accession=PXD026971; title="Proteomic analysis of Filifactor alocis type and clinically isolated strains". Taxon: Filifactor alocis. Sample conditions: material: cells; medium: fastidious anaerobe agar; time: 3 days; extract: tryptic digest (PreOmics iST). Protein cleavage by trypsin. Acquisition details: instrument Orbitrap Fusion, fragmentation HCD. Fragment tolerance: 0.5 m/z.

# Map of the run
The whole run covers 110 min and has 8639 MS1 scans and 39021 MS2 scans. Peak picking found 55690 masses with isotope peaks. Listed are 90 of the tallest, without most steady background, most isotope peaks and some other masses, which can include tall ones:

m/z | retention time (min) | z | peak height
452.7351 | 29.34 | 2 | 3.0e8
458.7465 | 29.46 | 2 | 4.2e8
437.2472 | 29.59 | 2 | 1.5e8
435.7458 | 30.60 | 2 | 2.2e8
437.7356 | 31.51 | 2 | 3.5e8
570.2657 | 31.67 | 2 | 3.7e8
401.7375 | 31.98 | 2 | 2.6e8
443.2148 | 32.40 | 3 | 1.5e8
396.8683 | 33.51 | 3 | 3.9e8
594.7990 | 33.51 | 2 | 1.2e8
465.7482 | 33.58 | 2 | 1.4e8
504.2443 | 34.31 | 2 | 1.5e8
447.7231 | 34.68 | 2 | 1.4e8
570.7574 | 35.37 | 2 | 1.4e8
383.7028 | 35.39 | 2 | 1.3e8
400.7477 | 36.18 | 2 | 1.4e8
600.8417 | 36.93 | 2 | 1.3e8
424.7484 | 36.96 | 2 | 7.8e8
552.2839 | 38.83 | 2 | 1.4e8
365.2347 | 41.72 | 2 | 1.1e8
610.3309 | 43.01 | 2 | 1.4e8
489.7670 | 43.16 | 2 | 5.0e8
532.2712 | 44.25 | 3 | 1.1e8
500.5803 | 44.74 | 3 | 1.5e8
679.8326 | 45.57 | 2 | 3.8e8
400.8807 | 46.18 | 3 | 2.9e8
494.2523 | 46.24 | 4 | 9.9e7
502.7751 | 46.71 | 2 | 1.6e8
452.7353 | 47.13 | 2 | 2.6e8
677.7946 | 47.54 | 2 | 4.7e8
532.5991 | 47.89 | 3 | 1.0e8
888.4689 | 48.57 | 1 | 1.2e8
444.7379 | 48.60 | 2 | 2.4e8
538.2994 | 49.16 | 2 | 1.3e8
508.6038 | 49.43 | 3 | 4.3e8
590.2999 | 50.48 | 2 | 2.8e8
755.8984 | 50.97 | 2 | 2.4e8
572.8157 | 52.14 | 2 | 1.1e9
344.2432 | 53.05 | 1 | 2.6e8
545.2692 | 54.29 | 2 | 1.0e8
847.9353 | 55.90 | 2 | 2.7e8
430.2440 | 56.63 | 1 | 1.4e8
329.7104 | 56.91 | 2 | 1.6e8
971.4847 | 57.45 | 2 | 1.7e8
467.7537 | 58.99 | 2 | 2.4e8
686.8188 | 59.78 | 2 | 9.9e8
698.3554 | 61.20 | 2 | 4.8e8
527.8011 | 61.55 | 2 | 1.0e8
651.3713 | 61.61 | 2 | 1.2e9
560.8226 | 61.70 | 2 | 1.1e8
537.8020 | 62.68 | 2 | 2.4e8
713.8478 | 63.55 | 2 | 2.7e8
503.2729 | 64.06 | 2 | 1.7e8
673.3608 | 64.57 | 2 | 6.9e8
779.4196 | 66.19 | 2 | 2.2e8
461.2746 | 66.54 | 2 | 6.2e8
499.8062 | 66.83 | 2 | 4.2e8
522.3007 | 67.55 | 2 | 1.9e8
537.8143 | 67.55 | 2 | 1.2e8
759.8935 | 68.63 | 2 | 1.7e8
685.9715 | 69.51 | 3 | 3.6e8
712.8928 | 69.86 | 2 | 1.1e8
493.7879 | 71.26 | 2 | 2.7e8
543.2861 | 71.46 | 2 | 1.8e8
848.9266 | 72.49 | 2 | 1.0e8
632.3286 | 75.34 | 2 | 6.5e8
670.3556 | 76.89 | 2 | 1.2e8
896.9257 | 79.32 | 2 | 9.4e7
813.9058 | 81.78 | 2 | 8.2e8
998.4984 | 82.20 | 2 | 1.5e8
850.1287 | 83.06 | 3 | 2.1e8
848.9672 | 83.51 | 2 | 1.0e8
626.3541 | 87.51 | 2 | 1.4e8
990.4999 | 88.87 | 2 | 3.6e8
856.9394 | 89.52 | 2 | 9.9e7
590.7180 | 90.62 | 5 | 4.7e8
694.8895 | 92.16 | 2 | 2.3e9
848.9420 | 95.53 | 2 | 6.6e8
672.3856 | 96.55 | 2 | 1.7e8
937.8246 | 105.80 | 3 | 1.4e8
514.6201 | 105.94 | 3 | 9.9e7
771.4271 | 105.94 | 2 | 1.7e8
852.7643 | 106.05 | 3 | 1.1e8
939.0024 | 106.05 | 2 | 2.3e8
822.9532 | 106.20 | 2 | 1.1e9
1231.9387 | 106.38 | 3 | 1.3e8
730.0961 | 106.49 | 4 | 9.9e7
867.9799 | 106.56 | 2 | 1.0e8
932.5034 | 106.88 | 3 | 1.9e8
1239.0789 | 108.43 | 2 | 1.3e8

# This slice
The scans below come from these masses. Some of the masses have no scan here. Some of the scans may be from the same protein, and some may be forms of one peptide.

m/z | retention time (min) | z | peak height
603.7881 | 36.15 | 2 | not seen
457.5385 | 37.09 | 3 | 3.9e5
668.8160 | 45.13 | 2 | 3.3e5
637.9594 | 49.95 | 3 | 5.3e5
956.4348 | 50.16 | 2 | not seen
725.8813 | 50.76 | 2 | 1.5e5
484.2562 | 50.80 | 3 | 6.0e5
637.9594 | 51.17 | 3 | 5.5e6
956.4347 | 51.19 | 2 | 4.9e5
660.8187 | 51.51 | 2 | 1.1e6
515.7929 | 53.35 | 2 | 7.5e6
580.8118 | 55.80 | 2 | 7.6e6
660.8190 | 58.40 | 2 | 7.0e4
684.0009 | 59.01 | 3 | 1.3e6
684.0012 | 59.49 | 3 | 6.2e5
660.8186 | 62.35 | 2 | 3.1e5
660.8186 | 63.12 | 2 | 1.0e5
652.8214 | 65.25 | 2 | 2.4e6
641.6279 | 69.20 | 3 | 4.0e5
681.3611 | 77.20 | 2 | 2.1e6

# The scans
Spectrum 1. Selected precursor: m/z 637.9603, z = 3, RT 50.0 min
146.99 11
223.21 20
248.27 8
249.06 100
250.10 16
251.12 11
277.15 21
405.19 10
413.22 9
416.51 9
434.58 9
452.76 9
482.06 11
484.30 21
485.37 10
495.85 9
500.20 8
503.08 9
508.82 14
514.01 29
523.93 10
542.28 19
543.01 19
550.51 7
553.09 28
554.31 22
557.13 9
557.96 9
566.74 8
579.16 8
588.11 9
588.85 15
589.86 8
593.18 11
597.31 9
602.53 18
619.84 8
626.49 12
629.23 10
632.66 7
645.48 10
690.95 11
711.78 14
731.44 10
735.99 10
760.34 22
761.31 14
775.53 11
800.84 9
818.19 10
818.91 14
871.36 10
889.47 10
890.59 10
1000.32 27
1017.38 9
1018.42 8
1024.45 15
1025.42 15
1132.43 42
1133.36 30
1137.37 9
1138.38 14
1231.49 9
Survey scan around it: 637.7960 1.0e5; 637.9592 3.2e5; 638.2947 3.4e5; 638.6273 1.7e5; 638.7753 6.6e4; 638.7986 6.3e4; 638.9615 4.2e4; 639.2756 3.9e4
Top candidate: YISSDDVDQEYIAHEK, almost certain
Source protein: Elongation factor Ts (tsf, D6GRY0)
Matched peaks: 146.99 -> y1 | 249.06 -> a2 | 277.15 -> b2 | 413.22 -> y3 | 484.30 -> y4 | 566.74 -> y9(2+) | 579.16 -> y5-H2O | 597.31 -> y5 | 731.44 -> y12(2+) | 760.34 -> y6 | 761.31 -> y6+i | 871.36 -> y7-H2O | 889.47 -> y7 | 1017.38 -> y8 | 1132.43 -> y9 | 1133.36 -> y9+i | 1231.49 -> y10

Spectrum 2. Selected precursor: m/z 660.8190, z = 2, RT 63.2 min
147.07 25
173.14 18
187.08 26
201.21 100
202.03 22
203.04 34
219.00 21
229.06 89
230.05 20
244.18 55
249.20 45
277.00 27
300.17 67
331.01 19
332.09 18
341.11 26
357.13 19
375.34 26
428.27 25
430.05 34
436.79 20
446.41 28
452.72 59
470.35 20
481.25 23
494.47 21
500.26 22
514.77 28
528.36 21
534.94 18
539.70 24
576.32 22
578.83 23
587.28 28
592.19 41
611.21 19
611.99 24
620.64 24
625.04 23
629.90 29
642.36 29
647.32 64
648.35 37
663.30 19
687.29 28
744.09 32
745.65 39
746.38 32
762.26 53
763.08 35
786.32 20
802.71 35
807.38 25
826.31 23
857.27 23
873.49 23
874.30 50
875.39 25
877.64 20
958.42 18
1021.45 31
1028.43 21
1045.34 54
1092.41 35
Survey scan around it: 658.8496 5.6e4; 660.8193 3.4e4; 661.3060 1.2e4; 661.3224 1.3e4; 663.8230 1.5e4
Top candidate: DIAM(ox)QVASMNPK, more likely than not; alternatively DIAMQVASM(ox)NPK, less likely
These differ only in where the modification sits.
Source protein: Elongation factor Ts (tsf, D6GRY0)
Matched peaks (best match): 147.07 -> y1 | 201.21 -> a2 | 229.06 -> b2 | 244.18 -> y2 | 300.17 -> b3 | 576.32 -> y5 | 647.32 -> y6 | 746.38 -> y7 | 874.30 -> y8 | 875.39 -> y8+i | 1021.45 -> y9 | 1092.41 -> y10

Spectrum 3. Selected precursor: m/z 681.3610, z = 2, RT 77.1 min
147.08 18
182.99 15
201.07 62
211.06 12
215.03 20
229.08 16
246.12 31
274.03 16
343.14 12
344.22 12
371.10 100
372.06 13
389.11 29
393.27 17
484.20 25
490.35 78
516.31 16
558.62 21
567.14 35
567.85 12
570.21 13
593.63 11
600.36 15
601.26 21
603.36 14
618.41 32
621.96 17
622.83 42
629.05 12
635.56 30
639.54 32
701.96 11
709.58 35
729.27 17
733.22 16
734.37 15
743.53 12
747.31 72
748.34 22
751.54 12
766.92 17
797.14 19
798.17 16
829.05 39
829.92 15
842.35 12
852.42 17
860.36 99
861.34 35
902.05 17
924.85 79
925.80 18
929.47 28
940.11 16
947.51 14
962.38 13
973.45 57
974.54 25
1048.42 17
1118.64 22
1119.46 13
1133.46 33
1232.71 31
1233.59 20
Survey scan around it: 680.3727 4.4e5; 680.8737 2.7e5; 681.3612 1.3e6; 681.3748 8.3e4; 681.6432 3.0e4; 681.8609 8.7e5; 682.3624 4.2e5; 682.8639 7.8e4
Top candidate: EVC(cam)LLEQPFVK, almost certain
Source protein: Elongation factor Ts (tsf, D6GRY0)
Matched peaks: 147.08 -> y1 | 201.07 -> a2 | 211.06 -> b2-H2O | 229.08 -> b2 | 246.12 -> y2 | 371.10 -> b3-H2O | 372.06 -> b3-H2O+i | 389.11 -> b3 | 393.27 -> y3 | 484.20 -> b4-H2O | 490.35 -> y4 | 567.14 -> y9(2+) | 601.26 -> y5-NH3 | 618.41 -> y5 | 729.27 -> y6-H2O | 747.31 -> y6 | 748.34 -> y6+i | 842.35 -> y7-H2O | 860.36 -> y7 | 861.34 -> y7+i | 973.45 -> y8 | 974.54 -> y8+i | 1133.46 -> y9 | 1232.71 -> y10 | 1233.59 -> y10+i

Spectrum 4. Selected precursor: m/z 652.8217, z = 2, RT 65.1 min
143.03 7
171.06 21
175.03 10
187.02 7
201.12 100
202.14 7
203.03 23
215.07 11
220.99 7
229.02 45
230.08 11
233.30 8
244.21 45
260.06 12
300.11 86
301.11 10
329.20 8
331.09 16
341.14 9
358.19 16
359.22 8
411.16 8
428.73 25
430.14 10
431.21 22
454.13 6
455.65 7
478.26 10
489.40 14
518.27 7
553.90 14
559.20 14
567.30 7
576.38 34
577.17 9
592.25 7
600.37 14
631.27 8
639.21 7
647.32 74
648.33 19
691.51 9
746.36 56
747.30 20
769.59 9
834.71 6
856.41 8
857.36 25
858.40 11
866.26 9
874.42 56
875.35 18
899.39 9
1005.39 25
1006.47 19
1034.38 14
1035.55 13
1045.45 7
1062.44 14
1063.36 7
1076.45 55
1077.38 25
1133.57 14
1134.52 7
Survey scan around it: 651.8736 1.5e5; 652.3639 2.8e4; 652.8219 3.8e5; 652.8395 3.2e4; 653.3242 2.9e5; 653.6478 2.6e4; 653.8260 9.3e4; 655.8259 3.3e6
Top candidate: DIAMQVASMNPK, almost certain
Source protein: Elongation factor Ts (tsf, D6GRY0)
Matched peaks: 201.12 -> a2 | 229.02 -> b2 | 244.21 -> y2 | 300.11 -> b3 | 341.14 -> y3-NH3 | 358.19 -> y3 | 431.21 -> b4 | 559.20 -> b5 | 576.38 -> y5 | 647.32 -> y6 | 648.33 -> y6+i | 746.36 -> y7 | 747.30 -> y7+i | 856.41 -> y8-H2O | 857.36 -> y8-NH3 | 858.40 -> y8-NH3+i | 874.42 -> y8 | 875.35 -> y8+i | 1005.39 -> y9 | 1006.47 -> y9+i | 1076.45 -> y10 | 1077.38 -> y10+i

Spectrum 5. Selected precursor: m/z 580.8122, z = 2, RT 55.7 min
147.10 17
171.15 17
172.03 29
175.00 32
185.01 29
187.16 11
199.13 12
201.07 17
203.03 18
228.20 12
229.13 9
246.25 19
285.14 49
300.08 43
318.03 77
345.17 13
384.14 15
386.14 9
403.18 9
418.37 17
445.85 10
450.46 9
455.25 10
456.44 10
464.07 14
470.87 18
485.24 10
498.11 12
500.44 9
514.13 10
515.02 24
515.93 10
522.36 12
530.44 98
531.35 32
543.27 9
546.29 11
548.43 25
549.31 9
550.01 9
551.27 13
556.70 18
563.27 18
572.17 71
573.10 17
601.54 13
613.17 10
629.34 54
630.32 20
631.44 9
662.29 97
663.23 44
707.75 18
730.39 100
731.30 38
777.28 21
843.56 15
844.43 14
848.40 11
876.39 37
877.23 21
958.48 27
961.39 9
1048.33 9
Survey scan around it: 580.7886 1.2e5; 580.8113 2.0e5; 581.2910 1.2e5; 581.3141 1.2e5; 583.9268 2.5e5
Top candidate: DSDLTVGQVVK, almost certain
Source protein: Elongation factor Ts (tsf, D6GRY0)
Matched peaks: 147.10 -> y1 | 175.00 -> a2 | 185.01 -> b2-H2O | 203.03 -> b2 | 246.25 -> y2 | 300.08 -> b3-H2O | 318.03 -> b3 | 345.17 -> y3 | 403.18 -> a4 | 455.25 -> y4-H2O | 514.13 -> b5-H2O | 530.44 -> y5 | 531.35 -> y5+i | 572.17 -> precursor-H2O(2+) | 613.17 -> b6-H2O | 629.34 -> y6 | 630.32 -> y6+i | 730.39 -> y7 | 731.30 -> y7+i | 843.56 -> y8 | 958.48 -> y9

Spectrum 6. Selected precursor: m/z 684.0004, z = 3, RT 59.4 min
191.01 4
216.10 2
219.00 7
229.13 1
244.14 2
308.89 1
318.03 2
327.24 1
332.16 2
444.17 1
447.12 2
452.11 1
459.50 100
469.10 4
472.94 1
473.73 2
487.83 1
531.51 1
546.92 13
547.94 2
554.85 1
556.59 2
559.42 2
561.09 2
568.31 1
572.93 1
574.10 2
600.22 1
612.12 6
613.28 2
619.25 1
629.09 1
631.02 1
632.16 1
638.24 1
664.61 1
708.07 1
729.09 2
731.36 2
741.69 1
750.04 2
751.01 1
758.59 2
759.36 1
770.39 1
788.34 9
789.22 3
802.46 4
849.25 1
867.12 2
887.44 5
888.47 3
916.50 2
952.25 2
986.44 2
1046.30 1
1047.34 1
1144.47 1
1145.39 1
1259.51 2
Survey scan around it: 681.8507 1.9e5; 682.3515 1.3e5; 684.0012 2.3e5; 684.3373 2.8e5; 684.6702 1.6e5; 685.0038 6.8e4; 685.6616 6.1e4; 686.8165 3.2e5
Top candidate: FAVESQEN(deam)GTVVGYVHGAGK, highly likely
Source protein: Elongation factor Ts (tsf, D6GRY0)
Matched peaks: 191.01 -> a2 | 219.00 -> b2 | 332.16 -> y4 | 469.10 -> y5 | 788.34 -> y8 | 789.22 -> y8+i | 802.46 -> y16(2+) | 887.44 -> y9 | 986.44 -> y10 | 1259.51 -> y13

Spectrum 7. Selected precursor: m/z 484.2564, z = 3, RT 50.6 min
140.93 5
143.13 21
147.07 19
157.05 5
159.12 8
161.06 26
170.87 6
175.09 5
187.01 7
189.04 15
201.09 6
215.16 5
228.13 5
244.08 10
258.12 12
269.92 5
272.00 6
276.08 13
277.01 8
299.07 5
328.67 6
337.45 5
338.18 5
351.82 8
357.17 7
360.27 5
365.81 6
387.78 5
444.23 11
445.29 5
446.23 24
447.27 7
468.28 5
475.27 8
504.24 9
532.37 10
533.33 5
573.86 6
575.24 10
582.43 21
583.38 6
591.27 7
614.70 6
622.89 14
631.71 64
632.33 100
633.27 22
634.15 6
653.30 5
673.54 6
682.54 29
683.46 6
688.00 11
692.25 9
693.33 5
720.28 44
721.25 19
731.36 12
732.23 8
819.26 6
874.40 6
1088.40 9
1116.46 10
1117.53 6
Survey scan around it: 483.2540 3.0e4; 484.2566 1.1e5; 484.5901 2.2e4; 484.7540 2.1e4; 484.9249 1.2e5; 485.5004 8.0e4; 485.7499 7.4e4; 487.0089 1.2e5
Top candidate: STVRFEVGEGLEK, almost certain
Source protein: Elongation factor Ts (tsf, D6GRY0)
Matched peaks: 147.07 -> y1 | 161.06 -> a2 | 189.04 -> b2 | 258.12 -> y2-H2O | 276.08 -> y2 | 351.82 -> b6-H2O(2+) | 357.17 -> y7-H2O(2+) | 444.23 -> b4 | 446.23 -> y4 | 447.27 -> y4+i | 504.24 -> y9(2+) | 575.24 -> y5 | 582.43 -> y10(2+) | 591.27 -> b5 | 622.89 -> y11-H2O(2+) | 631.71 -> y11(2+) | 632.33 -> y6 | 633.27 -> y6+i | 682.54 -> y12(2+) | 720.28 -> b6 | 721.25 -> b6+i | 731.36 -> y7 | 819.26 -> b7

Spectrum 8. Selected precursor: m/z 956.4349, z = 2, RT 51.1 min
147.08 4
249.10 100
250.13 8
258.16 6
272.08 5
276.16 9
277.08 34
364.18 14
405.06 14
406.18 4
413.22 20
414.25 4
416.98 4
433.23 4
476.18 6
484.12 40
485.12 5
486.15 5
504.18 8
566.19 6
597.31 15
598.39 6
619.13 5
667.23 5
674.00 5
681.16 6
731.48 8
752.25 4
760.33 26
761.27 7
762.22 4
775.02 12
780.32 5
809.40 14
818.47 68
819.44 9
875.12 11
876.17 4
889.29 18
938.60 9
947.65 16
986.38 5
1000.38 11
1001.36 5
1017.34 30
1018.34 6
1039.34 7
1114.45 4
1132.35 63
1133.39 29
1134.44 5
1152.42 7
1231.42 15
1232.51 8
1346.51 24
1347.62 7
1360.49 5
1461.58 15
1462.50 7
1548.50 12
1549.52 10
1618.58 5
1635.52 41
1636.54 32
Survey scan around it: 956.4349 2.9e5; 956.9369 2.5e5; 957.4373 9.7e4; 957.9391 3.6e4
The same neutral mass as scan 1, in a different charge state. Recurring here: scan 1's y4, y5, y6, y7, y8, y9, y10 and y12(2+).
Top candidate: YISSDDVDQEYIAHEK, almost certain
Source protein: Elongation factor Ts (tsf, D6GRY0)
Matched peaks: 147.08 -> y1 | 249.10 -> a2 | 258.16 -> y2-H2O | 276.16 -> y2 | 277.08 -> b2 | 364.18 -> b3 | 413.22 -> y3 | 414.25 -> y3+i | 433.23 -> b4-H2O | 484.12 -> y4 | 485.12 -> y4+i | 566.19 -> b5 | 597.31 -> y5 | 598.39 -> y5+i | 674.00 -> y11(2+) | 681.16 -> b6 | 731.48 -> y12(2+) | 752.25 -> a7 | 760.33 -> y6 | 761.27 -> y6+i | 775.02 -> y13(2+) | 780.32 -> b7 | 809.40 -> y14-H2O(2+) | 818.47 -> y14(2+) | 875.12 -> y15(2+) | 889.29 -> y7 | 947.65 -> precursor-H2O(2+) | 1000.38 -> y8-NH3 | 1001.36 -> y8-NH3+i | 1017.34 -> y8 | 1018.34 -> y8+i | 1114.45 -> y9-H2O | 1132.35 -> y9 | 1133.39 -> y9+i | 1152.42 -> b10 | 1231.42 -> y10 | 1232.51 -> y10+i | 1346.51 -> y11 | 1347.62 -> y11+i | 1461.58 -> y12 | 1462.50 -> y12+i | 1548.50 -> y13 | 1549.52 -> y13+i | 1635.52 -> y14

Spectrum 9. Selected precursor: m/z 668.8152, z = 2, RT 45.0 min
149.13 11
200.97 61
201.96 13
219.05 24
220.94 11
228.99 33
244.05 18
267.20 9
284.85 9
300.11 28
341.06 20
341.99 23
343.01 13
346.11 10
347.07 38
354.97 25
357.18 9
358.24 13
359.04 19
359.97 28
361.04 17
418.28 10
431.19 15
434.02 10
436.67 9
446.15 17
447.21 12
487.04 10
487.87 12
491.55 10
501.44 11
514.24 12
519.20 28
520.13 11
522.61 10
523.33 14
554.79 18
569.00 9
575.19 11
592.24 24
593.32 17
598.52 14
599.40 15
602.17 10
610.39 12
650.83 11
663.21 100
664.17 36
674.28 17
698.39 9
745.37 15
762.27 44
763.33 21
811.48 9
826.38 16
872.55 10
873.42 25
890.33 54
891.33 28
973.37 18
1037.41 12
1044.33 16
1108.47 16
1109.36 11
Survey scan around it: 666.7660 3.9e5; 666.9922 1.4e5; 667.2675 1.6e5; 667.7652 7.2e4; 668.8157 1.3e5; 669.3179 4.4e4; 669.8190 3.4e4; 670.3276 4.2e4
Compared with scan 4, this peptide measures about 31.99 Da heavier. Shared peaks include scan 4's b2, b3, y2 and y3. Shifted by that mass: that scan's y9 to 1037.41, y10 to 1108.47.
Top candidate: DIAM(ox)QVASM(ox)NPK, almost certain
Source protein: Elongation factor Ts (tsf, D6GRY0)
Matched peaks: 200.97 -> a2 | 228.99 -> b2 | 244.05 -> y2 | 300.11 -> b3 | 341.06 -> y3-NH3 | 358.24 -> y3 | 519.20 -> y9(2+) | 554.79 -> y10(2+) | 575.19 -> b5 | 592.24 -> y5 | 663.21 -> y6 | 664.17 -> y6+i | 674.28 -> b6 | 762.27 -> y7 | 763.33 -> y7+i | 890.33 -> y8 | 891.33 -> y8+i | 1037.41 -> y9 | 1108.47 -> y10 | 1109.36 -> y10+i

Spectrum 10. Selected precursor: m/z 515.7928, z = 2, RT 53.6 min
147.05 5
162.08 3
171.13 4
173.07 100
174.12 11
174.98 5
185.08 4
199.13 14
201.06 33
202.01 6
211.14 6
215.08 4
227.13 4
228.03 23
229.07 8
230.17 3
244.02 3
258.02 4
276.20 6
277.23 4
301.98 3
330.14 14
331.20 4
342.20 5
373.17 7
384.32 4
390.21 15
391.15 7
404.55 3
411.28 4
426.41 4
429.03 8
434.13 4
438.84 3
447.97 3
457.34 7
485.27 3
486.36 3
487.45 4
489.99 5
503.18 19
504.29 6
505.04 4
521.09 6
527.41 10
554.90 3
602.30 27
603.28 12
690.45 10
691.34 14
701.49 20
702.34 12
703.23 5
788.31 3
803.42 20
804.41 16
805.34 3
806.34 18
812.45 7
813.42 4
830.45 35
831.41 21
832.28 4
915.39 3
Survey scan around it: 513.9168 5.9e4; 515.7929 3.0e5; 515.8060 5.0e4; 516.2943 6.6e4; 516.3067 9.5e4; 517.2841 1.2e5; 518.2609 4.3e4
Top candidate: SLEVVLNEK, almost certain
Source protein: Elongation factor Ts (tsf, D6GRY0)
Matched peaks: 147.05 -> y1 | 173.07 -> a2 | 201.06 -> b2 | 258.02 -> y2-H2O | 276.20 -> y2 | 330.14 -> b3 | 373.17 -> y3-NH3 | 390.21 -> y3 | 411.28 -> b4-H2O | 485.27 -> y4-H2O | 503.18 -> y4 | 504.29 -> y4+i | 602.30 -> y5 | 603.28 -> y5+i | 701.49 -> y6 | 812.45 -> y7-H2O | 830.45 -> y7 | 831.41 -> y7+i

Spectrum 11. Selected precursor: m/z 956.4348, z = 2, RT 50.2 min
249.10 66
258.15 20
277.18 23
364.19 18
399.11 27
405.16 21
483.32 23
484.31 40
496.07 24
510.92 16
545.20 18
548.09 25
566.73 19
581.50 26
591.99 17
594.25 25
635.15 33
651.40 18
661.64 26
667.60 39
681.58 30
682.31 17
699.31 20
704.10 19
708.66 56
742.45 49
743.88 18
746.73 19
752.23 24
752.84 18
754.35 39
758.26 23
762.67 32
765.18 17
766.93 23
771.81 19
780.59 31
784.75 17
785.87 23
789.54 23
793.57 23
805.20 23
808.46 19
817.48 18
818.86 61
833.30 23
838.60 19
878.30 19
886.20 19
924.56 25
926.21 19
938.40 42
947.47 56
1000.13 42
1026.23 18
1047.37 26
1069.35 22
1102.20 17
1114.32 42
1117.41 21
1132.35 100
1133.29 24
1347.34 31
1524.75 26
Same precursor as scan 8. The peaks in common include scan 8's b2, b3, b6, b7, y4 and y9.
Top candidate: YISSDDVDQEYIAHEK, highly likely
Source protein: Elongation factor Ts (tsf, D6GRY0)
Matched peaks: 249.10 -> a2 | 277.18 -> b2 | 364.19 -> b3 | 484.31 -> y4 | 681.58 -> b6 | 780.59 -> b7 | 818.86 -> y14(2+) or b14(2+) | 947.47 -> precursor-H2O(2+) | 1132.35 -> y9 | 1133.29 -> y9+i

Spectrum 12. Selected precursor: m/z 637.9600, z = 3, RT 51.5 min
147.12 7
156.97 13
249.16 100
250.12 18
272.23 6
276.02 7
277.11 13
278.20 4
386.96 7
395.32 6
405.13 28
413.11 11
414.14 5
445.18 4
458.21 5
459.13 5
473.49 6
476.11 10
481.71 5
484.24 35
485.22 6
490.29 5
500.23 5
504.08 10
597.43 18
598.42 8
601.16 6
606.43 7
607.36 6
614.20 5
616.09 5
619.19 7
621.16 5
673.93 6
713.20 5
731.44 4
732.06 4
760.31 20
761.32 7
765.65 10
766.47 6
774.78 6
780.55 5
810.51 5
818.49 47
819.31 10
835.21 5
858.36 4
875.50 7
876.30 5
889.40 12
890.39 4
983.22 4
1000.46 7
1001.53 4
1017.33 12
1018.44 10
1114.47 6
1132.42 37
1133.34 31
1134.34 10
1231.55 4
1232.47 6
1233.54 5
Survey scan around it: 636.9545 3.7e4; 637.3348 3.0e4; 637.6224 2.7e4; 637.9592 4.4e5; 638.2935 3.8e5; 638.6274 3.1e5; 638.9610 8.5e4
Same precursor as scan 1. Recurring here: scan 1's y4, y5, y6, y7, y8, y9, y10 and y12(2+).
Top candidate: YISSDDVDQEYIAHEK, almost certain
Source protein: Elongation factor Ts (tsf, D6GRY0)
Matched peaks: 147.12 -> y1 | 249.16 -> a2 | 276.02 -> y2 | 277.11 -> b2 | 413.11 -> y3 | 445.18 -> y7(2+) | 484.24 -> y4 | 485.22 -> y4+i | 597.43 -> y5 | 598.42 -> y5+i | 673.93 -> y11(2+) | 731.44 -> y12(2+) | 760.31 -> y6 | 761.32 -> y6+i | 774.78 -> y13(2+) | 818.49 -> y14(2+) | 889.40 -> y7 | 890.39 -> y7+i | 1017.33 -> y8 | 1114.47 -> y9-H2O | 1132.42 -> y9 | 1133.34 -> y9+i | 1231.55 -> y10

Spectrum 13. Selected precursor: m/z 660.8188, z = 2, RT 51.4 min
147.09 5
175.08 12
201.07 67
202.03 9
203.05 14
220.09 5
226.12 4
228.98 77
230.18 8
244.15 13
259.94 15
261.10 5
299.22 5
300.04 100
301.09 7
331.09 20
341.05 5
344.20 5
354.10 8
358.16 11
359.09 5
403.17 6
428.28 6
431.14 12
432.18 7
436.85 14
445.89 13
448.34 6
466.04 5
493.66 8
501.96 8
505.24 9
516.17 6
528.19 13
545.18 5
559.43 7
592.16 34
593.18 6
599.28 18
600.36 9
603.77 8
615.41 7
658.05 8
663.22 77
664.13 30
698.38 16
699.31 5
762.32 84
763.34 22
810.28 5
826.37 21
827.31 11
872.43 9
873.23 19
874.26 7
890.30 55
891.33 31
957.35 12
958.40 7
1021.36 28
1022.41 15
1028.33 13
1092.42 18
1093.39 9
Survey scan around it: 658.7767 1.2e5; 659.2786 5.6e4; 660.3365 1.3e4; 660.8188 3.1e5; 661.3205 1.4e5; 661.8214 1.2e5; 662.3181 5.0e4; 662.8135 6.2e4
Compared with scan 9, this peptide measures about 15.99 Da lighter. Shared peaks include scan 9's b2, b3, y2, y3, y5, y6, y7 and y8. Shifted by that mass: that scan's y9 to 1021.36, y10 to 1092.42.
Top candidate: DIAMQVASM(ox)NPK, almost certain
Source protein: Elongation factor Ts (tsf, D6GRY0)
Matched peaks: 147.09 -> y1 | 201.07 -> a2 | 226.12 -> y2-H2O | 228.98 -> b2 | 244.15 -> y2 | 300.04 -> b3 | 341.05 -> y3-NH3 | 358.16 -> y3 | 403.17 -> a4 | 431.14 -> b4 | 436.85 -> y8-H2O(2+) | 445.89 -> y8(2+) | 505.24 -> y4 | 592.16 -> y5 | 593.18 -> y5+i | 663.22 -> y6 | 664.13 -> y6+i | 762.32 -> y7 | 763.34 -> y7+i | 872.43 -> y8-H2O | 873.23 -> y8-NH3 | 874.26 -> y8-NH3+i | 890.30 -> y8 | 891.33 -> y8+i | 1021.36 -> y9 | 1022.41 -> y9+i | 1092.42 -> y10 | 1093.39 -> y10+i

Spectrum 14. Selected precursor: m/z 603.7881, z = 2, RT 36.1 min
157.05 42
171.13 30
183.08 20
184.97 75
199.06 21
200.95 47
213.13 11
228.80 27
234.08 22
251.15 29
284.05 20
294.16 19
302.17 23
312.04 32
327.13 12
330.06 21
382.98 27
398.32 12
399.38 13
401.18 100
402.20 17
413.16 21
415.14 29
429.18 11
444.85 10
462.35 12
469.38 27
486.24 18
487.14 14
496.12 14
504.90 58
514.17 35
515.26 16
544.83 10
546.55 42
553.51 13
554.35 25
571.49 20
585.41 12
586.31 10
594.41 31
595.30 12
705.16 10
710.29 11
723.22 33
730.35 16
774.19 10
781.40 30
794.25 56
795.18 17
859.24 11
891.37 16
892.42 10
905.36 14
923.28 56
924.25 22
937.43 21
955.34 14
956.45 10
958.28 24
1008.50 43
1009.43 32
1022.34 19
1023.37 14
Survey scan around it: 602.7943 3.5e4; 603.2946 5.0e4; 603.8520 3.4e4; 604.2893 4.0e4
Top candidate: ALVEAEGNM(ox)EK, almost certain
Source protein: Elongation factor Ts (tsf, D6GRY0)
Matched peaks: 157.05 -> a2 | 184.97 -> b2 | 284.05 -> b3 | 413.16 -> b4 | 462.35 -> y8(2+) | 723.22 -> y6 | 794.25 -> y7 | 795.18 -> y7+i | 923.28 -> y8 | 924.25 -> y8+i | 1022.34 -> y9 | 1023.37 -> y9+i

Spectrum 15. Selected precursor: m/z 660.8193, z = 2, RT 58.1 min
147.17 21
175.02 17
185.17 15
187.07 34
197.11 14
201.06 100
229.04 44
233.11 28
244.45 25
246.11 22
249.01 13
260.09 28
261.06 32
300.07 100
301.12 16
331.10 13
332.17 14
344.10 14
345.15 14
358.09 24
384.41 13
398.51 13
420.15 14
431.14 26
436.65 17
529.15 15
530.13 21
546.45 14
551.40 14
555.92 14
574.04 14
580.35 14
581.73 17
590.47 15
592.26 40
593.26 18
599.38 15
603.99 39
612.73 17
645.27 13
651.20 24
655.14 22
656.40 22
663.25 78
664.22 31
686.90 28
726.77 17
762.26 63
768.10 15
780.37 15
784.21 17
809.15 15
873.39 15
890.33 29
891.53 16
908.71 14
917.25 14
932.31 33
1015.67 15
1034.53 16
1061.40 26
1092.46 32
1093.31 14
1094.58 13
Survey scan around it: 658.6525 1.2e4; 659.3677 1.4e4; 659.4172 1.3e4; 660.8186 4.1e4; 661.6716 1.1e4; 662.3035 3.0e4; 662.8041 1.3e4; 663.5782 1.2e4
The same precursor as scan 13, but 7 min later. Recurring here: that scan's b4, y1, y3, y5, y6, y7, y8 and y10.
Top candidate: DIAMQVASM(ox)NPK, almost certain
Source protein: Elongation factor Ts (tsf, D6GRY0)
Matched peaks: 147.17 -> y1 | 201.06 -> a2 | 229.04 -> b2 | 300.07 -> b3 | 332.17 -> y6(2+) | 358.09 -> y3 | 431.14 -> b4 | 592.26 -> y5 | 593.26 -> y5+i | 645.27 -> y6-H2O | 663.25 -> y6 | 664.22 -> y6+i | 762.26 -> y7 | 873.39 -> y8-NH3 | 890.33 -> y8 | 1092.46 -> y10 | 1093.31 -> y10+i

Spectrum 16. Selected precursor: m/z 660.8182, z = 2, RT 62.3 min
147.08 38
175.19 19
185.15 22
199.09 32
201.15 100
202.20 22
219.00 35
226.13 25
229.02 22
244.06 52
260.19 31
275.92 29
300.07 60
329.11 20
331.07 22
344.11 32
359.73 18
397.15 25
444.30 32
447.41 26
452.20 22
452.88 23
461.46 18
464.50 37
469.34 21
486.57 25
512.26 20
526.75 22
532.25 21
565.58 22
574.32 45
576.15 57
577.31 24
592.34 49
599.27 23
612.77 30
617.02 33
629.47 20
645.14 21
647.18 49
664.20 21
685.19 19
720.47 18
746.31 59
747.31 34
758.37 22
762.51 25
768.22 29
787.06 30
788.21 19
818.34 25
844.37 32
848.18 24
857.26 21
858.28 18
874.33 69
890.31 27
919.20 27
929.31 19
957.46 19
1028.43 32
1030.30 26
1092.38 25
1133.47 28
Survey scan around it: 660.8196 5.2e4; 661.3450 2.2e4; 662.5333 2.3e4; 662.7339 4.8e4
Same precursor as scan 13, but 11 min later. A modification may sit on another residue here, which would move the fragments between the two sites. Shared peaks include that scan's b2, b3, y1, y2 and y10.
Top candidate: DIAM(ox)QVASMNPK, almost certain
Source protein: Elongation factor Ts (tsf, D6GRY0)
Matched peaks: 147.08 -> y1 | 201.15 -> a2 | 226.13 -> y2-H2O | 229.02 -> b2 | 244.06 -> y2 | 300.07 -> b3 | 576.15 -> y5 | 577.31 -> y5+i | 647.18 -> y6 | 746.31 -> y7 | 747.31 -> y7+i | 874.33 -> y8 | 1092.38 -> y10

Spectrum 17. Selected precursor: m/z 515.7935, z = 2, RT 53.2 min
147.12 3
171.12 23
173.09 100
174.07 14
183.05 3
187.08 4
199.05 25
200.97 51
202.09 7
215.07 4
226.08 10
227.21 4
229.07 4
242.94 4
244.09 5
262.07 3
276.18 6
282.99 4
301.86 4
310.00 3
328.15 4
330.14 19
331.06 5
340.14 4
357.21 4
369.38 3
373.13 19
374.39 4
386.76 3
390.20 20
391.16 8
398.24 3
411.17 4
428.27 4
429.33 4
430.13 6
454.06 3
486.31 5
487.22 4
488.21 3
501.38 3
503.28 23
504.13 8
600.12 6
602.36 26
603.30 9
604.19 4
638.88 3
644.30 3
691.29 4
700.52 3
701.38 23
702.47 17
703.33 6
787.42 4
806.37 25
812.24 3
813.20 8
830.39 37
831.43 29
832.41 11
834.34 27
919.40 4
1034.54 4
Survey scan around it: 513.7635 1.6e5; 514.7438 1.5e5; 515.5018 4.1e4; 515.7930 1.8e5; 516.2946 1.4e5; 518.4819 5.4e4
The same precursor as scan 10 and at about the same time. The peaks in common include scan 10's b3, y1, y2, y3, y4, y5, y6 and y7.
Top candidate: SLEVVLNEK, almost certain
Source protein: Elongation factor Ts (tsf, D6GRY0)
Matched peaks: 147.12 -> y1 | 173.09 -> a2 | 183.05 -> b2-H2O | 200.97 -> b2 | 276.18 -> y2 | 330.14 -> b3 | 373.13 -> y3-NH3 | 390.20 -> y3 | 411.17 -> b4-H2O | 486.31 -> y4-NH3 | 503.28 -> y4 | 504.13 -> y4+i | 602.36 -> y5 | 603.30 -> y5+i | 701.38 -> y6 | 830.39 -> y7

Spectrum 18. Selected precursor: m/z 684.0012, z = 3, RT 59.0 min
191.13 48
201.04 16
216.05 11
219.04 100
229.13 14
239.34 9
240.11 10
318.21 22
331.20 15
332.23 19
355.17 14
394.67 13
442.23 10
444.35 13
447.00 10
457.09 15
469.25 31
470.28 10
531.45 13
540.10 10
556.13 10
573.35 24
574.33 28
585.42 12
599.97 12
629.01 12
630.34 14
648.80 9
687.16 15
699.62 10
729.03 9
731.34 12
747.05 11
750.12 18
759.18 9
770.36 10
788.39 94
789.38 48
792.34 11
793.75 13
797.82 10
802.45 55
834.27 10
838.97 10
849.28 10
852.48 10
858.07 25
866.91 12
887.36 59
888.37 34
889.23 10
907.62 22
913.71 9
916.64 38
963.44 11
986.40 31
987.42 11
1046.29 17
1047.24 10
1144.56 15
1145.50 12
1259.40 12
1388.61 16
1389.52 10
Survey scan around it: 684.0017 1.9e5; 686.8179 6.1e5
The same precursor as scan 6 and at about the same time. Shared peaks include that scan's b2, y4, y5, y8, y9, y10 and y16(2+).
Top candidate: FAVESQEN(deam)GTVVGYVHGAGK, highly likely
Source protein: Elongation factor Ts (tsf, D6GRY0)
Matched peaks: 191.13 -> a2 | 201.04 -> b2-H2O | 219.04 -> b2 | 318.21 -> b3 | 332.23 -> y4 | 394.67 -> y8(2+) | 444.35 -> y9(2+) | 469.25 -> y5 | 470.28 -> y5+i | 630.34 -> y13(2+) | 731.34 -> y7 | 759.18 -> y15(2+) | 770.36 -> y8-H2O | 788.39 -> y8 | 789.38 -> y8+i | 802.45 -> y16(2+) | 866.91 -> y17(2+) | 887.36 -> y9 | 916.64 -> y18(2+) | 963.44 -> b9 | 986.40 -> y10 | 987.42 -> y10+i | 1144.56 -> y12 | 1388.61 -> y14 | 1389.52 -> y14+i

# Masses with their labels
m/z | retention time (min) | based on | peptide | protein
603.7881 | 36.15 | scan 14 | ALVEAEGNM(ox)EK | tsf
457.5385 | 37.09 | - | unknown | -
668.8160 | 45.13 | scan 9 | DIAM(ox)QVASM(ox)NPK | tsf
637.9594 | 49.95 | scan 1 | YISSDDVDQEYIAHEK | tsf
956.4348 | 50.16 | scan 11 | YISSDDVDQEYIAHEK | tsf
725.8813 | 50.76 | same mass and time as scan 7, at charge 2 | STVRFEVGEGLEK | tsf
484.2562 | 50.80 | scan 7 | STVRFEVGEGLEK | tsf
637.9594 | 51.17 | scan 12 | YISSDDVDQEYIAHEK | tsf
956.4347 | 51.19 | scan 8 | YISSDDVDQEYIAHEK | tsf
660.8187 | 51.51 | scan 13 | DIAMQVASM(ox)NPK | tsf
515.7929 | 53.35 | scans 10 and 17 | SLEVVLNEK | tsf
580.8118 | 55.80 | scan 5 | DSDLTVGQVVK | tsf
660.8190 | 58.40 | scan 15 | DIAMQVASM(ox)NPK | tsf
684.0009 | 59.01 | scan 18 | FAVESQEN(deam)GTVVGYVHGAGK | tsf
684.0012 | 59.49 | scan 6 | FAVESQEN(deam)GTVVGYVHGAGK | tsf
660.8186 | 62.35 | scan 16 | DIAM(ox)QVASMNPK | tsf
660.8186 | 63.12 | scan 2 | DIAM(ox)QVASMNPK (site uncertain) | tsf
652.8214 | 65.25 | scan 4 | DIAMQVASMNPK | tsf
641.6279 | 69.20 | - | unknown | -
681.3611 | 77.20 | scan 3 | EVC(cam)LLEQPFVK | tsf

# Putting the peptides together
- Scans 1, 2, 3, 4, 5, 6, 7, 8, 9, 10, 11, 12, 13, 14, 15, 16, 17 and 18: 8 peptides of Elongation factor Ts (tsf, D6GRY0). These scans cover residues 25-35, 122-130, 143-162, 184-211, 252-273 and 287-299 of its 314 residues.